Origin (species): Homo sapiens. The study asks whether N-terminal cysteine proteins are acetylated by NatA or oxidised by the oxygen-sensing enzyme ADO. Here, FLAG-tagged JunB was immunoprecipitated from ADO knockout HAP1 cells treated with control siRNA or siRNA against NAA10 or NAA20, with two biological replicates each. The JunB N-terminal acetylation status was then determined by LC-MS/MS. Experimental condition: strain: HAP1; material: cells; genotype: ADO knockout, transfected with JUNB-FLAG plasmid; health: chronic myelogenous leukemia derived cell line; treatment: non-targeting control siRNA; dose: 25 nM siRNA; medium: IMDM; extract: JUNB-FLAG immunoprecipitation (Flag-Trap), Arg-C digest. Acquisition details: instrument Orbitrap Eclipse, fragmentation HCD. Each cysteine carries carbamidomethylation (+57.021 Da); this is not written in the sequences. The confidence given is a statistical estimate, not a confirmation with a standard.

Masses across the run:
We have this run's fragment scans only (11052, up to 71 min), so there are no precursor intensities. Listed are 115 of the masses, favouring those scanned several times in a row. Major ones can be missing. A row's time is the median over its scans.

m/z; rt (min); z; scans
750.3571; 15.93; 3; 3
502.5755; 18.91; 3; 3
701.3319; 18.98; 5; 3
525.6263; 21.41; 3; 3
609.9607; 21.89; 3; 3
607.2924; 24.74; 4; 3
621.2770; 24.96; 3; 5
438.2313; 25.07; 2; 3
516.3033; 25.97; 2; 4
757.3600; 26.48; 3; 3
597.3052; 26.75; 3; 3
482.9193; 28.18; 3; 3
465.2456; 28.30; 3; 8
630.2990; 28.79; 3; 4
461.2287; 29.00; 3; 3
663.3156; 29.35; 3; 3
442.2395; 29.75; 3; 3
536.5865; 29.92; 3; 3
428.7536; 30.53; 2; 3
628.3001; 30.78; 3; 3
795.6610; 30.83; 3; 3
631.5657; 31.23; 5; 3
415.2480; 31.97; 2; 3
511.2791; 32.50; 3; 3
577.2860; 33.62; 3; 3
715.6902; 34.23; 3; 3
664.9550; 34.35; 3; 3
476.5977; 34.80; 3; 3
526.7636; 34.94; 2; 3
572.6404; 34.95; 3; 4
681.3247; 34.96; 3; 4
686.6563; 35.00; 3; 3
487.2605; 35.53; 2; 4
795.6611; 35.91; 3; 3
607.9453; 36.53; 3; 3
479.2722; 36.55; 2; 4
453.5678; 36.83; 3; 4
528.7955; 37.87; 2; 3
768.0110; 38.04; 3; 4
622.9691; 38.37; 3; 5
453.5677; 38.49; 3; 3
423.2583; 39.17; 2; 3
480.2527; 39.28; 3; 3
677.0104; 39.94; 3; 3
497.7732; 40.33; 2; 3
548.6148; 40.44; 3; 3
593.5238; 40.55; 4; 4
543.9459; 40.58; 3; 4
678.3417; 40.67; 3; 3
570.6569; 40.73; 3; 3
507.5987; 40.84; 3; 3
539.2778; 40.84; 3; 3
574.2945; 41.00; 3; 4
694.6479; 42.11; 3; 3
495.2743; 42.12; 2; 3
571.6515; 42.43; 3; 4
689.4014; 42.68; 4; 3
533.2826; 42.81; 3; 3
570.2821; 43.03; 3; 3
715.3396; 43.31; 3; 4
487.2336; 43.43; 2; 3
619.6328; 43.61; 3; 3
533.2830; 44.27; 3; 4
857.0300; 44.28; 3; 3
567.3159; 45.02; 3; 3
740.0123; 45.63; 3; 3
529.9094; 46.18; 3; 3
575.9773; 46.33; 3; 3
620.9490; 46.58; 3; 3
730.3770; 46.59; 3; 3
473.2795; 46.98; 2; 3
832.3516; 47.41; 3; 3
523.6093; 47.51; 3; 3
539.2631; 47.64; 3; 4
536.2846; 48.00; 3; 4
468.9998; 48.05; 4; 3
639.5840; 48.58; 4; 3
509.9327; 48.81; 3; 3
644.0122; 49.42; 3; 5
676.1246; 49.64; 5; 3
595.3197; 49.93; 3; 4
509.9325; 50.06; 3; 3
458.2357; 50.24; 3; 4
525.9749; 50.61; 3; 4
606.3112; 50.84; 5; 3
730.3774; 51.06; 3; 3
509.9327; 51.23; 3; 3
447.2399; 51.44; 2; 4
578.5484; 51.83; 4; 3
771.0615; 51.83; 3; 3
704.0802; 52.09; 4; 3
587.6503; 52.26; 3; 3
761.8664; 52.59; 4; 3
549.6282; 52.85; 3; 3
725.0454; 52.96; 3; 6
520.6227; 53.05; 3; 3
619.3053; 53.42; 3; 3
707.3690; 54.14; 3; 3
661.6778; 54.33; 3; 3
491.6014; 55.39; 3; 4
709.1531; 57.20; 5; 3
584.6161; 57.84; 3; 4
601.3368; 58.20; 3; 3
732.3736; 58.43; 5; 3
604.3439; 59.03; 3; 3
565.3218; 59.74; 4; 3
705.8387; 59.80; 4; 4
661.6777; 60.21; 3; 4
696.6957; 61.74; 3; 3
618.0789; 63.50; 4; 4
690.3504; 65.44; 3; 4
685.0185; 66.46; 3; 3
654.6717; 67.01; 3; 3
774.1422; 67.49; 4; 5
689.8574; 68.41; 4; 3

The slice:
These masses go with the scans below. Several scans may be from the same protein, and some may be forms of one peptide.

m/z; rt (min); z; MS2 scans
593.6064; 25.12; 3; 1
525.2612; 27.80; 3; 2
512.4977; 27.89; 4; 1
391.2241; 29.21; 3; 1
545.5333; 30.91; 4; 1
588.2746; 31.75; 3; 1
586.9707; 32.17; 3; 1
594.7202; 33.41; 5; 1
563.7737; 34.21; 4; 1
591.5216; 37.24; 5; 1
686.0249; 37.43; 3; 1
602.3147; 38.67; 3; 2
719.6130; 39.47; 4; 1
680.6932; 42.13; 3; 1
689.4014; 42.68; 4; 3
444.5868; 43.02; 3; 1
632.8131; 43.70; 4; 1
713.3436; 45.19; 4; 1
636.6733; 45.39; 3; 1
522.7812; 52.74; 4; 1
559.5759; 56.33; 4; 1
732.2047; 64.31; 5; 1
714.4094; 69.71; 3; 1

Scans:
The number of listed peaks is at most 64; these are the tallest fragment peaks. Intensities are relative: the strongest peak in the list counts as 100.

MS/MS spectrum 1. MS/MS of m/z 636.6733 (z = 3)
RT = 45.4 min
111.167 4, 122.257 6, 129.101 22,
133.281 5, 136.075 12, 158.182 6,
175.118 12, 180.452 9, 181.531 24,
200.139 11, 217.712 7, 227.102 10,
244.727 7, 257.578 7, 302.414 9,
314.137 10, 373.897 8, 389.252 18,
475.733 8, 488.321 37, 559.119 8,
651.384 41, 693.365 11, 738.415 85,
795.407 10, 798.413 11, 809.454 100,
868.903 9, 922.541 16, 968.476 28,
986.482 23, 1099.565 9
Assignment: AKSPTPESSTIASYVTLR, near certain, 99%
Annotation:
809.454 y7
738.415 y6
651.384 y5
488.321 y4
968.476 b10-H2O
986.482 b10
389.252 y3
922.541 y8
136.075 Imm-Y
175.118 y1
200.139 b2
693.365 b7-H2O
227.102 int(PE)
314.137 int(PES)
1099.565 b11

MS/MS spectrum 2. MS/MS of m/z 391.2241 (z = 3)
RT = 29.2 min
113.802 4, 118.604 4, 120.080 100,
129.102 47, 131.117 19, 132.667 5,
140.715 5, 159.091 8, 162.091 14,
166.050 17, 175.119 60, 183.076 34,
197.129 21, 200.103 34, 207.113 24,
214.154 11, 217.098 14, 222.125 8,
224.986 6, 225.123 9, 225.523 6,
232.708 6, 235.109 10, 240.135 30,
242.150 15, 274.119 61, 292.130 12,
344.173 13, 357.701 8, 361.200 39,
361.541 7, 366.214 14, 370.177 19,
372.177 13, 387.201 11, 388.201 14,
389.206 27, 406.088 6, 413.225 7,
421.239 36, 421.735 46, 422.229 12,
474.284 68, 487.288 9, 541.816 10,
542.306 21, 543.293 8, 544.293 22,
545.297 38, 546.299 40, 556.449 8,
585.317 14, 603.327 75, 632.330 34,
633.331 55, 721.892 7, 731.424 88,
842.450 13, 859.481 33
Assignment: AQIQKELWR, near certain, 99%
Annotation:
731.424 y5
603.327 y4
474.284 y3
175.119 y1
421.735 y6-NH3^2
361.200 y2
421.239 y6-H2O^2
183.076 b2-NH3
200.103 b2
859.481 y6
542.306 y8-NH3^2
242.150 int(QI)
585.317 y4-H2O
366.214 y5^2
344.173 y2-NH3
842.450 y6-NH3
214.154 int(QI-CO)
541.816 y8-H2O^2
357.701 y5-NH3^2
159.091 Imm-W

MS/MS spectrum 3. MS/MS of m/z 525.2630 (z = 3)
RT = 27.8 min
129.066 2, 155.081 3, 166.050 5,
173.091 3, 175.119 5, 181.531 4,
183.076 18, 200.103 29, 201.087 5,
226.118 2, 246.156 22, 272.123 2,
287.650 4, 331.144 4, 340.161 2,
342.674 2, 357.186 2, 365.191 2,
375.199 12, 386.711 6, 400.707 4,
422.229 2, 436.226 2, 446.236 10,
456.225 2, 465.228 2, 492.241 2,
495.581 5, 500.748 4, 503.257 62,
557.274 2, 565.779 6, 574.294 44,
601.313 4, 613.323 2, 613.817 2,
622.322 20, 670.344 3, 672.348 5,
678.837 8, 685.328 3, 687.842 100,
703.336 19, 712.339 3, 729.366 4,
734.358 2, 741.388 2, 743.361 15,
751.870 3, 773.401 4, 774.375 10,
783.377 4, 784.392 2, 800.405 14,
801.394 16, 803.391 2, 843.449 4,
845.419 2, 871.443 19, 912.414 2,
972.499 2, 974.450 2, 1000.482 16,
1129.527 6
Assignment: AQMLREAAEAGAEAR, near certain, 99%
Annotation:
687.842 y13^2
503.257 y5
574.294 y6
200.103 b2
246.156 y2
622.322 y12^2
871.443 b8
703.336 y7
183.076 b2-NH3
1000.482 b9
743.361 y14-NH3^2
800.405 b7
375.199 y3
774.375 y8
446.236 y4
678.837 y13-H2O^2
565.779 y11^2
201.087 int(EA)
175.119 y1
729.366 b6
331.144 b3
400.707 b7^2
500.748 b9^2
783.377 b7-NH3
843.449 a8
287.650 y6^2
712.339 b6-NH3
751.870 y14^2
173.091 int(EA-CO)
685.328 y7-H2O
129.066 int(AG)
974.450 y10
365.191 b6^2
436.226 b8^2
357.186 y3-H2O
613.323 y12-H2O^2
272.123 int(EAA)

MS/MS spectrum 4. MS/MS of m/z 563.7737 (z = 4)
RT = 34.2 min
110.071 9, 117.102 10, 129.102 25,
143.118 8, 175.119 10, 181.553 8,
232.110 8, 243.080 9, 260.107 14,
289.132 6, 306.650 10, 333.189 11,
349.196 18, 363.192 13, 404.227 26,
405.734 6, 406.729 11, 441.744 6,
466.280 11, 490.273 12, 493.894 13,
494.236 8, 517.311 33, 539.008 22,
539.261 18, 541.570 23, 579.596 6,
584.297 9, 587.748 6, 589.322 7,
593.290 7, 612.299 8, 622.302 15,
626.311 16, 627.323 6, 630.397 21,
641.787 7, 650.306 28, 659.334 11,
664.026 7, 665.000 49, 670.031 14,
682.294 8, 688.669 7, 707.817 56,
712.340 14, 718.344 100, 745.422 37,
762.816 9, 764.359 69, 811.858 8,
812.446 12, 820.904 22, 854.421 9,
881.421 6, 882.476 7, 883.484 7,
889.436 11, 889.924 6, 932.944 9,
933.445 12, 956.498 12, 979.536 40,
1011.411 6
Assignment: VCKSHLLDCCPHDILAGTR, near certain, 99%
Annotation:
718.344 y18^3
764.359 y13^2
707.817 y12^2
665.000 y17^3
979.536 y9
745.422 y7
517.311 y5
650.306 y11^2
404.227 y4
541.570 b13^3
820.904 y14^2
539.008 y18^4
630.397 y6
539.261 y18^4 M+1
622.302 y16^3
260.107 b2
363.192 b6^2
933.445 y16^2 M+1
490.273 y9^2
466.280 int(KSHL)
889.436 y15^2
333.189 y3
175.119 y1
306.650 b5^2
110.071 Imm-H
932.944 y16^2
584.297 a5
232.110 a2
612.299 b5
811.858 b13^2
883.484 y8 M+1
593.290 y15^3
882.476 y8
641.787 y11-NH3^2
289.132 int(CK)
441.744 y8^2

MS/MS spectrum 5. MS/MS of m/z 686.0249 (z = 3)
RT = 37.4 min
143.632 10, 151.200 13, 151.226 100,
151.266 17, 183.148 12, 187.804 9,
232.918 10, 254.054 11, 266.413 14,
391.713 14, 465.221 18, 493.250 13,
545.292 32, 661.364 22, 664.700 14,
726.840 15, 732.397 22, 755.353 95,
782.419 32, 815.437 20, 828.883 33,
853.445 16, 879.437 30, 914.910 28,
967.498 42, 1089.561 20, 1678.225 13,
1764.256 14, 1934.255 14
Assignment: VRVSPQDANPLM(+15.99)ANGTLTR, very likely, 90%
Annotation:
967.498 b9
782.419 b7
545.292 y10^2
879.437 y8
732.397 y7
661.364 y6
815.437 y8-CH4SO
853.445 b8
391.713 b7^2

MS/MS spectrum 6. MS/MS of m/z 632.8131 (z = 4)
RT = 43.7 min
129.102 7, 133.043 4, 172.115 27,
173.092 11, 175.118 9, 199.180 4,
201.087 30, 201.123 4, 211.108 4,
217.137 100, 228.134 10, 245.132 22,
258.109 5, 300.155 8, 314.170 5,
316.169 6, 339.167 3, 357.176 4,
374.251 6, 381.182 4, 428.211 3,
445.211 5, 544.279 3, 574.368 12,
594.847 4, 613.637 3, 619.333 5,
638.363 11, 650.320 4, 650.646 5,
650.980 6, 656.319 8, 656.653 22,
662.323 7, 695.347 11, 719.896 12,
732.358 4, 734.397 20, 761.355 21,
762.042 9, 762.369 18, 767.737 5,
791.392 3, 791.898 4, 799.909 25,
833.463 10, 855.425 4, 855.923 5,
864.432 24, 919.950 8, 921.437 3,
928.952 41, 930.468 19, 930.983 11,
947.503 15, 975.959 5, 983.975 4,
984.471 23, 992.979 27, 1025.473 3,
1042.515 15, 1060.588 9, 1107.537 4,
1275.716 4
Assignment: MIAEVQEECYSKLNVCSIAKR, near certain, 99%
Annotation:
217.137 a2
928.952 y15^2
201.087 int(AE)
992.979 y16^2
799.909 y13^2
864.432 y14^2
984.471 y16-NH3^2
245.132 b2
734.397 y6
762.369 y19^3 M+1
947.503 y8
1042.515 y17^2
719.896 y12^2
574.368 y5
638.363 y11^2
695.347 y17^3
173.092 int(AE-CO)
833.463 y7
228.134 int(VQ)
1060.588 y9
175.118 y1
762.042 y19^3
919.950 y15-H2O^2
300.155 int(AEV)
662.323 y16^3
316.169 b3
374.251 y3
855.923 y14-NH3^2
445.211 b4
258.109 int(QE)
314.170 int(IAE)
855.425 y14-H2O^2
357.176 int(EVQ)
594.847 y10^2
791.898 y13-NH3^2 M+1
983.975 y16-H2O^2
1275.716 y11
133.043 Imm-C(cam)
201.123 int(SI)
791.392 y13-NH3^2
339.167 int(EVQ-H2O)
544.279 b5
428.211 int(AEVQ)

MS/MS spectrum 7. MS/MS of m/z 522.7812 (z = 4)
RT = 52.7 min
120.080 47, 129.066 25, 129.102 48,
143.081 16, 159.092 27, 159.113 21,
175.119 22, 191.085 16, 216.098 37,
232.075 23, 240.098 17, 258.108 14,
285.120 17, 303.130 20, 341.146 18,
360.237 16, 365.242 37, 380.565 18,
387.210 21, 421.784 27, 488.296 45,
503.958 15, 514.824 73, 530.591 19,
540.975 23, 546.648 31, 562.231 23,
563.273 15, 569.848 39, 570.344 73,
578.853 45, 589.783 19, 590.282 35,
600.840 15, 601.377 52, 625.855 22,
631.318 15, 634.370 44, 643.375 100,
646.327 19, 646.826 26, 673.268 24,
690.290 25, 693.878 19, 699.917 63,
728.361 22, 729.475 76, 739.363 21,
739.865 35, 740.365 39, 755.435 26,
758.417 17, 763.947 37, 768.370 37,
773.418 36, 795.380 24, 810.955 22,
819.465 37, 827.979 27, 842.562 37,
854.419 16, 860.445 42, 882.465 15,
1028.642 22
Assignment: TNSMQQLEQWIKIQKGR, near certain, 99%
Annotation:
643.375 y10^2
729.475 y6
570.344 y9-NH3^2
514.824 y8^2
699.917 y11^2
601.377 y5
578.853 y9^2
488.296 y4
634.370 y10-H2O^2
763.947 y12^2
365.242 y6^2
842.562 y7
216.098 b2
819.465 y13-NH3^2
421.784 y7^2
159.092 Imm-W
827.979 y13^2
755.435 y12-NH3^2
690.290 b6
673.268 b6-NH3
562.231 b5
1028.642 y8
175.119 y1
303.130 b3
240.098 int(EQ-H2O)
285.120 b3-H2O
360.237 y3
258.108 int(EQ)

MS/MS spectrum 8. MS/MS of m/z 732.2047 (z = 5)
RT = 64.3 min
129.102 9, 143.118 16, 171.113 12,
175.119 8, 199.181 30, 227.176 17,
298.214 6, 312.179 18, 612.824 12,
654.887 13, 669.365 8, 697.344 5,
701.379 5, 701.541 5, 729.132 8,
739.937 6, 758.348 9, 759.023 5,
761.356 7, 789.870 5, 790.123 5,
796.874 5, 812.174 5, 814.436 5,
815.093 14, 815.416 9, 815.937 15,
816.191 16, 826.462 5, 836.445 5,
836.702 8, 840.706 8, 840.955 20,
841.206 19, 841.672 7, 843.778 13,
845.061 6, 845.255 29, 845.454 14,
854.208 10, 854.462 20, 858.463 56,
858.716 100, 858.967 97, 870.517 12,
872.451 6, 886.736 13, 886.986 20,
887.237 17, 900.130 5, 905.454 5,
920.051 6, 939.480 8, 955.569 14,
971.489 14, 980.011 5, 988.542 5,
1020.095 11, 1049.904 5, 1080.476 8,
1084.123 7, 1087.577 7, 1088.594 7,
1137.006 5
Assignment: ILAVNGQDVRDATHQEAVSALLRPCLELSLLVR, very likely, 90%
Annotation:
199.181 a2
227.176 b2
955.569 y17^2
870.517 y15^2
1020.095 y18^2
175.119 y1
1087.577 y29^3
1084.123 y19^2
298.214 b3
920.051 y16^2

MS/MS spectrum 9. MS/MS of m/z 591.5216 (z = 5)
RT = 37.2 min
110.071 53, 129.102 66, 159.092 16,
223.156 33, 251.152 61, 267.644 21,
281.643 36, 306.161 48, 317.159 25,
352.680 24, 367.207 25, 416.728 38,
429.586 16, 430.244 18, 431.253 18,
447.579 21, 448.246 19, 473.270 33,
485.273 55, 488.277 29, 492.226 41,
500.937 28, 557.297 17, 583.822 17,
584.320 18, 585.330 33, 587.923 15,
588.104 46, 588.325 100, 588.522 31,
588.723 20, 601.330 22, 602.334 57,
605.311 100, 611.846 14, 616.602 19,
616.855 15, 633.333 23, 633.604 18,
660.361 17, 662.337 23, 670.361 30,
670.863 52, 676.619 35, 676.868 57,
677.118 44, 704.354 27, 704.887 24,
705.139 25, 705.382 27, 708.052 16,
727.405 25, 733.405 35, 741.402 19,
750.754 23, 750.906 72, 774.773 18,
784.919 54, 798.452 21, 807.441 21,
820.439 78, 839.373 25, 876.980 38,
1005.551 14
Assignment: HLSSHAAKLGAQLADLHLDNKKLGEMR, near certain, 99%
Annotation:
605.311 y5
820.439 y14^2
750.906 b15^2
251.152 b2
602.334 y10^2
485.273 y12^3
784.919 y13^2
110.071 Imm-H
670.863 y11^2
306.161 y2
492.226 y4
416.728 b8^2
876.980 y15^2
281.643 b5^2
733.405 y6
223.156 a2
473.270 b9^2
670.361 y18^3
488.277 y8^2
500.937 b15^3
704.354 b7
317.159 b6^2
367.207 y6^2
727.405 y12^2
352.680 b7^2
750.754 y20^3
601.330 b12^2
447.579 y11^3
807.441 b16^2
584.320 b17^3
431.253 y7^2
660.361 b19^3
708.052 y19^3
587.923 parent-H2O^5

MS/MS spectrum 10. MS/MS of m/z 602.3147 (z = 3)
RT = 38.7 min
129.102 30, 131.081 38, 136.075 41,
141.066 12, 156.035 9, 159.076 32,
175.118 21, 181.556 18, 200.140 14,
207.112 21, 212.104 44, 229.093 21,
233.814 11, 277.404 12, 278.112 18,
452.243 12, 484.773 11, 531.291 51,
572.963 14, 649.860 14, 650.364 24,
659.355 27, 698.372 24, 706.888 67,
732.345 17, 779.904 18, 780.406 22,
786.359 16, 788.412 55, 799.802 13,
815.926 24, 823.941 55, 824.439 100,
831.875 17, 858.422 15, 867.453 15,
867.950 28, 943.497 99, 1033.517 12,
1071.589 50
Assignment: ASAYNNLKGNLQNLER, near certain, 99%
Annotation:
824.439 y14^2 M+1
943.497 y8
706.888 y12^2
788.412 y13^2
823.941 y14^2
531.291 y4
1071.589 y9
212.104 b3-H2O
136.075 Imm-Y
131.081 a2
159.076 b2
867.950 y15^2 M+1
659.355 y5
698.372 y12-NH3^2
815.926 b15^2
780.406 y13-NH3^2 M+1
175.118 y1
229.093 int(NN)
278.112 int(YN)
779.904 y13-NH3^2
867.453 y15^2
649.860 y11^2
141.066 b2-H2O
1033.517 b10

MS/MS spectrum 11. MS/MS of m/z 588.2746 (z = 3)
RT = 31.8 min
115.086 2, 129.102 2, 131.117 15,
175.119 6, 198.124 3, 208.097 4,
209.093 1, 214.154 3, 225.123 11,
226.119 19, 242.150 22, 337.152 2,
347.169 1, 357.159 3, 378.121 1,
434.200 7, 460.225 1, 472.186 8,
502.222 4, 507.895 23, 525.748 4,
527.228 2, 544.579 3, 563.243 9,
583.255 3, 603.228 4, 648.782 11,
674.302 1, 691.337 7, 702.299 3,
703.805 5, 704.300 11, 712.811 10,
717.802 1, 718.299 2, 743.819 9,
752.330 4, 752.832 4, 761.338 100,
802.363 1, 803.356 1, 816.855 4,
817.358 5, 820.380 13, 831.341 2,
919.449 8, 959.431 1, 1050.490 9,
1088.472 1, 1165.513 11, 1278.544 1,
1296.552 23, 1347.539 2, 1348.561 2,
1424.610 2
Assignment: IQPQMDMVEKESGDR, near certain, 99%
Annotation:
761.338 y13^2
1296.552 y11
507.895 y13^3
242.150 b2
226.119 int(QP)
820.380 y7
225.123 b2-NH3
704.300 y12-NH3^2
648.782 y11^2
1165.513 y10
712.811 y12^2
1050.490 y9
563.243 y5
472.186 int(PQMD)
919.449 y8
434.200 y4
691.337 y6
175.119 y1
817.358 y14-NH3^2 M+1
703.805 y12-H2O^2
816.855 y14-NH3^2
752.832 y13-H2O^2 M+1
752.330 y13-H2O^2
603.228 int(PQMDM)
525.748 y9^2
198.124 int(QP-CO)
357.159 int(PQM)
214.154 a2
702.299 int(PQMDMV)
583.255 y10^2
1424.610 y12
803.356 y7-NH3
347.169 y3
460.225 y8^2
802.363 y7-H2O
209.093 y4-NH3^2
1278.544 y11-H2O

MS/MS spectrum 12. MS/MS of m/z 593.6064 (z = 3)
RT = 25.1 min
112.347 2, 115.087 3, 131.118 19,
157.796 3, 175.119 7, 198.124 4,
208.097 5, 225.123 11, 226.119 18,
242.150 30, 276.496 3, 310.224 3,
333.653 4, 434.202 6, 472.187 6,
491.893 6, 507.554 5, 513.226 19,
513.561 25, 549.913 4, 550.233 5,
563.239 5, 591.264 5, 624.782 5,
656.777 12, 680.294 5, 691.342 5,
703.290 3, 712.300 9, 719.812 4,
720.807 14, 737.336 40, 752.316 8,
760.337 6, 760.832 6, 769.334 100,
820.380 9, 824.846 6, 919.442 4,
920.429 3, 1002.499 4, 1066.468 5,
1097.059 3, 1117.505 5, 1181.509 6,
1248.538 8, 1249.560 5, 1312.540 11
Compared with scan 11, the neutral mass is about 16.00 Da heavier. Shared peaks include that scan's b2, y1, y4, y5, y6, y7 and y8. Moved by the same mass, divided by the ion's charge: scan 11's y9 to 1066.468, y10 to 1181.509, y10^2 to 591.264, y11 to 1312.540, y11^2 to 656.777.
Assignment: IQPQMDM(+15.99)VEKESGDR, near certain, 99%
Annotation:
769.334 y13^2
737.336 y13-CH4SO^2
242.150 b2
513.561 y13^3 M+1
513.226 y13^3
226.119 int(QP)
720.807 y12^2
656.777 y11^2
225.123 b2-NH3
1312.540 y11
820.380 y7
712.300 y12-NH3^2
175.119 y1
760.832 y13-NH3^2
434.202 y4
824.846 y14-NH3^2
472.187 int(PQMD)
760.337 y13-H2O^2
1181.509 y10
691.342 y6
624.782 y11-CH4SO^2
563.239 y5
1117.505 y10-CH4SO
591.264 y10^2
1066.468 y9
919.442 y8
198.124 int(QP-CO)

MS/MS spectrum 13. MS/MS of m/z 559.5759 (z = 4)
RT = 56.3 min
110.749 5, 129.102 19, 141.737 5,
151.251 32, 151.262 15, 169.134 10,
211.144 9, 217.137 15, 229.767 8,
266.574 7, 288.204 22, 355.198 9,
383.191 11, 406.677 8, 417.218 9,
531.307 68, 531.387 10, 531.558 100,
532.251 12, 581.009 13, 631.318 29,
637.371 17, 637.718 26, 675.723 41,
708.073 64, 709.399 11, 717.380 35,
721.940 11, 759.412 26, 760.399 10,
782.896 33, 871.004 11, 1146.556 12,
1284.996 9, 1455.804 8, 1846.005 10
Assignment: LPDGIGQLKQLSILKVDQNR, very likely, 90%
Annotation:
531.558 y19^4 M+1
531.307 y19^4
708.073 y19^3
675.723 y18^3
631.318 y5
759.412 y6
637.371 y17^3
532.251 y4
383.191 b4
417.218 y3
211.144 b2
355.198 a4

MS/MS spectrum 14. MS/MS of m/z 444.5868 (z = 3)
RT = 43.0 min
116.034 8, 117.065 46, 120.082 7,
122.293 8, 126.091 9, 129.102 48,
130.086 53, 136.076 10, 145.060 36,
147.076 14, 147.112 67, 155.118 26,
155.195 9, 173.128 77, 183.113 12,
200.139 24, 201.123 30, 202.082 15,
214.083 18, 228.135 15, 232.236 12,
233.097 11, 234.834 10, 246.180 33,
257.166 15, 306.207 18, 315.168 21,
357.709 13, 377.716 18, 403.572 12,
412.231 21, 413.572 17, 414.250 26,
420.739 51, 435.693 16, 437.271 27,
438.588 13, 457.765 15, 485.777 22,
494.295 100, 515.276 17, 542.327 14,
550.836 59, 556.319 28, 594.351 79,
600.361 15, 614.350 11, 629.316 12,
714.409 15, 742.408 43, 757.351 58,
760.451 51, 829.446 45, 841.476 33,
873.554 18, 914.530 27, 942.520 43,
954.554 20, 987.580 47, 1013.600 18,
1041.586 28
Assignment: GSSLNIMRNLVK, near certain, 99%
Annotation:
494.295 y8^2
594.351 y10^2
147.112 y1
550.836 y9^2
130.086 y1-NH3
760.451 y6
129.102 y1-H2O
987.580 y8
117.065 a2
145.060 b2
246.180 y2
437.271 y7^2
485.777 y8-NH3^2
315.168 int(SLN)
214.083 b3-H2O
515.276 int(NIMR)
542.327 y9-NH3^2
438.588 parent-H2O^3

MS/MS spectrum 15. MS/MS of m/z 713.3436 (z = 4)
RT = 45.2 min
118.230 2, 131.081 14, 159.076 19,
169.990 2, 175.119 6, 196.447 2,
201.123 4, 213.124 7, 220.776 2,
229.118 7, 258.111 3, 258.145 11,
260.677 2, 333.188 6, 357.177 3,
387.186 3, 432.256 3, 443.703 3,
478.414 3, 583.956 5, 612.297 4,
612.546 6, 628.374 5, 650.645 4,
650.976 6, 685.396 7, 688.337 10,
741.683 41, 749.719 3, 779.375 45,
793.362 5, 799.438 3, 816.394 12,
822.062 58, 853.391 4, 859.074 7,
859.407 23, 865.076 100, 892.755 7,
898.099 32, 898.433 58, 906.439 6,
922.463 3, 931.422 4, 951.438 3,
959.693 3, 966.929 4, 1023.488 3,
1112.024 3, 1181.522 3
Assignment: SAVEQLCLAESTRPRMTVEEQMER, very likely, 85% / none of these, long shot, 15%
Annotation:
865.076 y21^3
822.062 y20^3
898.433 y22^3 M+1
779.375 y19^3
741.683 y18^3
898.099 y22^3
159.076 b2
131.081 a2
258.145 b3
688.337 y17^3
229.118 int(VE)
892.755 b23^3
906.439 b16-H2O^2
175.119 y1
650.976 y16^3 M+1
583.956 y14^3
201.123 int(TV)
650.645 y16^3
931.422 y15-NH3^2
387.186 b4
1112.024 y18^2
357.177 int(VEQ)
1023.488 y17-NH3^2
258.111 int(EQ)

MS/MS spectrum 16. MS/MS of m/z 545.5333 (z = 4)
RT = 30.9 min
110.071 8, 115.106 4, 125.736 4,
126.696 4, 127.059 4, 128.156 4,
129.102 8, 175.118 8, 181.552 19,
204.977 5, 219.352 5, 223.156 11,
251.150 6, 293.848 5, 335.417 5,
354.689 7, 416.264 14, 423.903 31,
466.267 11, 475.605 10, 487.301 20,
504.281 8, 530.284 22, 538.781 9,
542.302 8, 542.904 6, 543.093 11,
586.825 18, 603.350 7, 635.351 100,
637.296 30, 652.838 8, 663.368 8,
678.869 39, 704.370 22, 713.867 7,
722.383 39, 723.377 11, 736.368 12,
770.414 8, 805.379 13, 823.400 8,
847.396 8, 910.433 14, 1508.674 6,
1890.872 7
Assignment: TYRSEVSSPIQRGDVTIDR, near certain, 99%
Annotation:
635.351 y11^2
678.869 y12^2
722.383 y13^2
423.903 y11^3
637.296 b5
530.284 y9^2
586.825 y10^2
910.433 b8
805.379 b7-H2O
736.368 b6
504.281 y4
823.400 b7
175.118 y1
603.350 y5
713.867 y13-NH3^2

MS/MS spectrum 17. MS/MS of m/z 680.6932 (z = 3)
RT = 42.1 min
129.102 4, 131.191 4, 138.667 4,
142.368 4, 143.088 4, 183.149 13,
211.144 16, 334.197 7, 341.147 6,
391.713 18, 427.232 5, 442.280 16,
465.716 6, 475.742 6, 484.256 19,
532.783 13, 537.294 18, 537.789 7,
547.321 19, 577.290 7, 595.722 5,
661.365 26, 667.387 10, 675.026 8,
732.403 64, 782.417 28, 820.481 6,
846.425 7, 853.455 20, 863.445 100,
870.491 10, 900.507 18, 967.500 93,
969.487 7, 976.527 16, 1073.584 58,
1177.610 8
Against scan 5, the neutral mass is about 16.00 Da lighter. The peaks in common include scan 5's b7, b7^2, b8, b9, y6 and y7. Moved by the same mass, divided by the ion's charge: that scan's y8 to 863.445, y10^2 to 537.294.
Assignment: VRVSPQDANPLMANGTLTR, near certain, 99%
Annotation:
863.445 y8
967.500 b9
732.403 y7
1073.584 y10
782.417 b7
661.365 y6
853.455 b8
484.256 b9^2
547.321 y5
537.294 y10^2
391.713 b7^2
442.280 b4
976.527 y9
211.144 int(PL)
532.783 b10^2
183.149 int(PL-CO)
667.387 b6
675.026 parent-NH3^3
846.425 y8-NH3
334.197 b6^2
475.742 b9-NH3^2
341.147 int(PQD)
427.232 b8^2

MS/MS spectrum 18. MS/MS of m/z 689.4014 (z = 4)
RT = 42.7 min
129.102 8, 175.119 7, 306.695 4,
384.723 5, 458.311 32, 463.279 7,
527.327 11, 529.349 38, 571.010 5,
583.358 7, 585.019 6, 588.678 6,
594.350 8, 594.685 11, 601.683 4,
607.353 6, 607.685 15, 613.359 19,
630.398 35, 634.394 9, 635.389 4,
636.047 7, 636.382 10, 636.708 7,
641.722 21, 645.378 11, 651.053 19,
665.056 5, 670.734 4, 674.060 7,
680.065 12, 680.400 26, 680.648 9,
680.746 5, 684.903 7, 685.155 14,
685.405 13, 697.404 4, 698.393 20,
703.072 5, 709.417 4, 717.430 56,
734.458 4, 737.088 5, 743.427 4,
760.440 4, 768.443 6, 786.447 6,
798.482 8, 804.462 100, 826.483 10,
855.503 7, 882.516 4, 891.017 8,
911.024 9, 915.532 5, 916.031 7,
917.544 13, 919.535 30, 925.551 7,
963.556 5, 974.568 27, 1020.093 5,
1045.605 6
Assignment: unidentified

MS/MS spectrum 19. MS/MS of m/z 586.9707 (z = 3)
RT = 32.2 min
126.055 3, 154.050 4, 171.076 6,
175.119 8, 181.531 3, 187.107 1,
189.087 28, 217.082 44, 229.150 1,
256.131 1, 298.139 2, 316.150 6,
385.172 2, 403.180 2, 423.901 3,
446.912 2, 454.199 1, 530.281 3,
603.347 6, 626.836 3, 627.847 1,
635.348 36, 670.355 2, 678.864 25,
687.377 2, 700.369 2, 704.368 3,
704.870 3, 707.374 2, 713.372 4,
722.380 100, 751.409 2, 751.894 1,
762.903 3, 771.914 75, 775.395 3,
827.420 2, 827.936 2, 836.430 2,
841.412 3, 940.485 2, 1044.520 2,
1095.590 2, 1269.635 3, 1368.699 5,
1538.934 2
Compared with scan 16, the neutral mass is about 420.21 Da lighter. Shared peaks include scan 16's y1, y5, y9^2, y11^2, y12^2 and y13^2. Shifted by that mass: that scan's b5 to 217.082 (b2 here), b6 to 316.150 (b3 here), b7 to 403.180 (b4 here).
Assignment: SEVSSPIQRGDVTIDR, near certain, 99%
Annotation:
722.380 y13^2
771.914 y14^2
217.082 b2
635.348 y11^2
189.087 a2
678.864 y12^2
175.119 y1
603.347 y5
316.150 b3
713.372 y13-H2O^2
626.836 y11-NH3^2
762.903 y14-H2O^2
775.395 y7
530.281 y9^2
670.355 y12-NH3^2
385.172 b4-H2O
836.430 y15^2
403.180 b4
298.139 b3-H2O
187.107 int(VS)

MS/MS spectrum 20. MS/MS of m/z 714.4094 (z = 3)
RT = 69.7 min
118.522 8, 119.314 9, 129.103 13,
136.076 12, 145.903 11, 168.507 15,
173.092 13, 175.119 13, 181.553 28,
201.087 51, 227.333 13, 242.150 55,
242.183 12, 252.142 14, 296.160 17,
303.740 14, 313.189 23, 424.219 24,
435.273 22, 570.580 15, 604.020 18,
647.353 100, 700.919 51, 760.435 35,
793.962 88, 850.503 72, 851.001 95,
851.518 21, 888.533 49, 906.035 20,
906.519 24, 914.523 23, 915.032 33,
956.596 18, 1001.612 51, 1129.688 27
Assignment: EALQLWSALQLKIPDLFR, near certain, 99%
Annotation:
647.353 y5
851.001 y14^2 M+1
793.962 y13^2
850.503 y14^2
242.150 int(LQ)
201.087 b2
700.919 y12^2
1001.612 y8
888.533 y7
760.435 y6
915.032 y15^2 M+1
1129.688 y9
424.219 b4-H2O
914.523 y15^2
313.189 int(ALQ)
435.273 y3
296.160 b3-H2O
173.092 a2
175.119 y1

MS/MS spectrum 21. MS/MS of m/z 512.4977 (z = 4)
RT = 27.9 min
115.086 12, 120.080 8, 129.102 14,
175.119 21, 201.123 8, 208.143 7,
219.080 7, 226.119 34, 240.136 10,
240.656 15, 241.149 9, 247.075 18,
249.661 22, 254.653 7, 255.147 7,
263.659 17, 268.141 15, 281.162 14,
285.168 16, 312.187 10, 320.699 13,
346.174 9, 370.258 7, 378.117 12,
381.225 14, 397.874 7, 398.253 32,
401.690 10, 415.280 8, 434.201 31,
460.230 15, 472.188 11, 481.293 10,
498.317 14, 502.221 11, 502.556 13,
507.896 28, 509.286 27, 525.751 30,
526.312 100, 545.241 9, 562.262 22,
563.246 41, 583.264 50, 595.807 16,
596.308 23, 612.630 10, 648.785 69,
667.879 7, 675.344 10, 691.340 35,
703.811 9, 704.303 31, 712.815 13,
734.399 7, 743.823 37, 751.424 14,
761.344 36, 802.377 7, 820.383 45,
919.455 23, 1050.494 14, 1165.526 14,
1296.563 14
Compared with scan 11, this peptide measures about 284.16 Da heavier. Shared peaks include that scan's y9^2, y10, y10^2, y11, y11^2, y12^2, y13^2 and y13^3. Shifted by that mass: scan 11's b2 to 526.312 (b4 here).
Assignment: QRIQPQMDMVEKESGDR, near certain, 99%
Annotation:
526.312 b4
648.785 y11^2
583.264 y10^2
820.383 y7
563.246 y5
761.344 y13^2
691.340 y6
226.119 int(QP)
398.253 b3
704.303 y12-NH3^2
434.201 y4
525.751 y9^2
507.896 y13^3
509.286 b4-NH3
919.455 y8
175.119 y1
247.075 int(MD)
263.659 b4^2
285.168 b2
460.230 y8^2
268.141 b2-NH3
751.424 b6
498.317 a4
1296.563 y11
381.225 b3-NH3
1165.526 y10
1050.494 y9
712.815 y12^2
378.117 int(MDM)
472.188 int(PQMD)
312.187 b5^2
401.690 y7-H2O^2
703.811 y12-H2O^2
346.174 y6^2
254.653 b4-H2O^2
802.377 y7-H2O
219.080 int(MD-CO)
255.147 b4-NH3^2
370.258 a3
734.399 b6-NH3

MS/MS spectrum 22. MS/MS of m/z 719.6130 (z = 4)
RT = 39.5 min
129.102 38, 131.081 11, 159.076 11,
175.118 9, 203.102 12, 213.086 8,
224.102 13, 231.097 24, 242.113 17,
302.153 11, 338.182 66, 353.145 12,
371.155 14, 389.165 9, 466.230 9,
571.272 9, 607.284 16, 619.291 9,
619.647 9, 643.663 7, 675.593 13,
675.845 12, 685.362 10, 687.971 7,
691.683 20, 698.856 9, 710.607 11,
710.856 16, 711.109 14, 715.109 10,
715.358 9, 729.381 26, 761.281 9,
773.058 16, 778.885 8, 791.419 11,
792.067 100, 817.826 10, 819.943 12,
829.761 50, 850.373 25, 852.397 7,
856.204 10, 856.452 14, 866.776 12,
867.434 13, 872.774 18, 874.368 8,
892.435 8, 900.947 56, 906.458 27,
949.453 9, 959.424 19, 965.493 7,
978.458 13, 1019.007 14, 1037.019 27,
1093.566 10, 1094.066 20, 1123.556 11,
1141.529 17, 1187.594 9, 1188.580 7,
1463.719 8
Assignment: GTTEIGMIGSKPFSTVKYKNEGPDYR, near certain, 99%
Annotation:
792.067 y21^3
338.182 y2
900.947 y15^2
829.761 y22^3
1037.019 y18^2
906.458 y24^3
729.381 y19^3
850.373 y7
231.097 int(TE)
691.683 y18^3
1094.066 y19^2 M+1
872.774 y23^3
1141.529 y9
242.113 b3-H2O
607.284 y5
773.058 y20^3
371.155 b4-H2O
978.458 y8
675.845 y11-H2O^2
203.102 int(TT)
159.076 b2
302.153 int(IGM)
131.081 a2
1093.566 y19^2
715.109 parent-H2O^4
571.272 y9^2
715.358 parent-NH3^4
389.165 b4
1187.594 y21^2
175.118 y1
213.086 int(PD)
892.435 y15-NH3^2
778.885 y13^2
643.663 y16^3

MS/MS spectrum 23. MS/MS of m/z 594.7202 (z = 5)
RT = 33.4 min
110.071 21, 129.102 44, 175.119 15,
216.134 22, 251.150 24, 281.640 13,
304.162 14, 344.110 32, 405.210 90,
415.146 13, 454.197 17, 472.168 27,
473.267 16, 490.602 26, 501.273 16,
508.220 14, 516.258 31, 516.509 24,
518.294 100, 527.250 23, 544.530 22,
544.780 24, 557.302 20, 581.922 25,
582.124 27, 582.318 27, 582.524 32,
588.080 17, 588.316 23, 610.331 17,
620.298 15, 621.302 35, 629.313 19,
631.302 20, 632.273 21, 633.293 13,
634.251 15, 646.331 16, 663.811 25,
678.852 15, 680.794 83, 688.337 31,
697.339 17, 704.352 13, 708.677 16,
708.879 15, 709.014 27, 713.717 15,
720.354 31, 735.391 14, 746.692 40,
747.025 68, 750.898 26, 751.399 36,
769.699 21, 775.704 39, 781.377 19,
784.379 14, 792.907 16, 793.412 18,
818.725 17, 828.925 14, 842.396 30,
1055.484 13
Compared with scan 9, the neutral mass is about 15.99 Da heavier. Shared peaks include scan 9's b2, b5^2, b7, b9^2 and b15^2. Shifted by that mass, divided by the ion's charge: scan 9's y4 to 508.220, y5 to 621.302, y10^2 to 610.331, y11^2 to 678.852, y12^2 to 735.391.
Assignment: HLSSHAAKLGAQLADLHLDNKKLGEM(+15.99)R, very likely, 90%
Annotation:
751.399 b15^2 M+1
621.302 y5
582.124 parent-CH4SO^5 M+1
750.898 b15^2
490.602 y12^3
581.922 parent-CH4SO^5
251.150 b2
544.780 y9-H2O^2
110.071 Imm-H
557.302 y5-CH4SO
793.412 y13^2 M+1
610.331 y10^2
792.907 y13^2
473.267 b9^2
678.852 y11^2
175.119 y1
508.220 y4
735.391 y12^2
281.640 b5^2
704.352 b7

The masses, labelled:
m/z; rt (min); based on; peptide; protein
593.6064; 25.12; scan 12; IQPQMDM(+15.99)VEKESGDR; FN3KRP
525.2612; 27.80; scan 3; AQMLREAAEAGAEAR; SCRIB
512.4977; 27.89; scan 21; QRIQPQMDMVEKESGDR; FN3KRP
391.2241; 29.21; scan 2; AQIQKELWR; PLEKHA5
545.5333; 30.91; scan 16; TYRSEVSSPIQRGDVTIDR; PLEKHA5
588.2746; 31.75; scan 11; IQPQMDMVEKESGDR; FN3KRP
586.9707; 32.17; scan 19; SEVSSPIQRGDVTIDR; PLEKHA5
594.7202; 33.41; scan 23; HLSSHAAKLGAQLADLHLDNKKLGEM(+15.99)R; FN3KRP
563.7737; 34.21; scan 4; VCKSHLLDCCPHDILAGTR; LUC7L
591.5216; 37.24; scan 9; HLSSHAAKLGAQLADLHLDNKKLGEMR; FN3KRP
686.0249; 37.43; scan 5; VRVSPQDANPLM(+15.99)ANGTLTR; CTNND1
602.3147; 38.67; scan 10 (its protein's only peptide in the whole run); ASAYNNLKGNLQNLER; ATP6V1C1 (rests on one peptide)
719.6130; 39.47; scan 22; GTTEIGMIGSKPFSTVKYKNEGPDYR; PLEKHA5
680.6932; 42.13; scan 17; VRVSPQDANPLMANGTLTR; CTNND1
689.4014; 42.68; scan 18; unknown; -
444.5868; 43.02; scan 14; GSSLNIMRNLVK; FN3KRP
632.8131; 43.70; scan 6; MIAEVQEECYSKLNVCSIAKR; STC1
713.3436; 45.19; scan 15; SAVEQLCLAESTRPRMTVEEQMER; PLEKHA5
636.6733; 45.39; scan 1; AKSPTPESSTIASYVTLR; PLEKHA5
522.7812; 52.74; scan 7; TNSMQQLEQWIKIQKGR; PLEKHA5
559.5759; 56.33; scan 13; LPDGIGQLKQLSILKVDQNR; SCRIB
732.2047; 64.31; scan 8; ILAVNGQDVRDATHQEAVSALLRPCLELSLLVR; SCRIB
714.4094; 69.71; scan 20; EALQLWSALQLKIPDLFR; FN3KRP

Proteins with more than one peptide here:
- Scans 1, 2, 7, 15, 16, 19 and 22: 7 peptides of Pleckstrin homology domain-containing family A member 5 (PLEKHA5, Q9HAU0). These scans cover residues 408-424, 561-579, 756-764, 780-805, 853-870 and 885-908 of its 1116 residues.
- Scans 3, 8 and 13: 3 peptides of Protein scribble homolog (SCRIB, Q14160). These scans cover residues 258-277, 1058-1090 and 1401-1415 of its 1655 residues.
- Scans 9, 11, 12, 14, 20, 21 and 23: 5 peptides of Ketosamine-3-kinase (FN3KRP, Q9HA64). These scans cover residues 95-121, 171-205 and 298-309 of its 309 residues.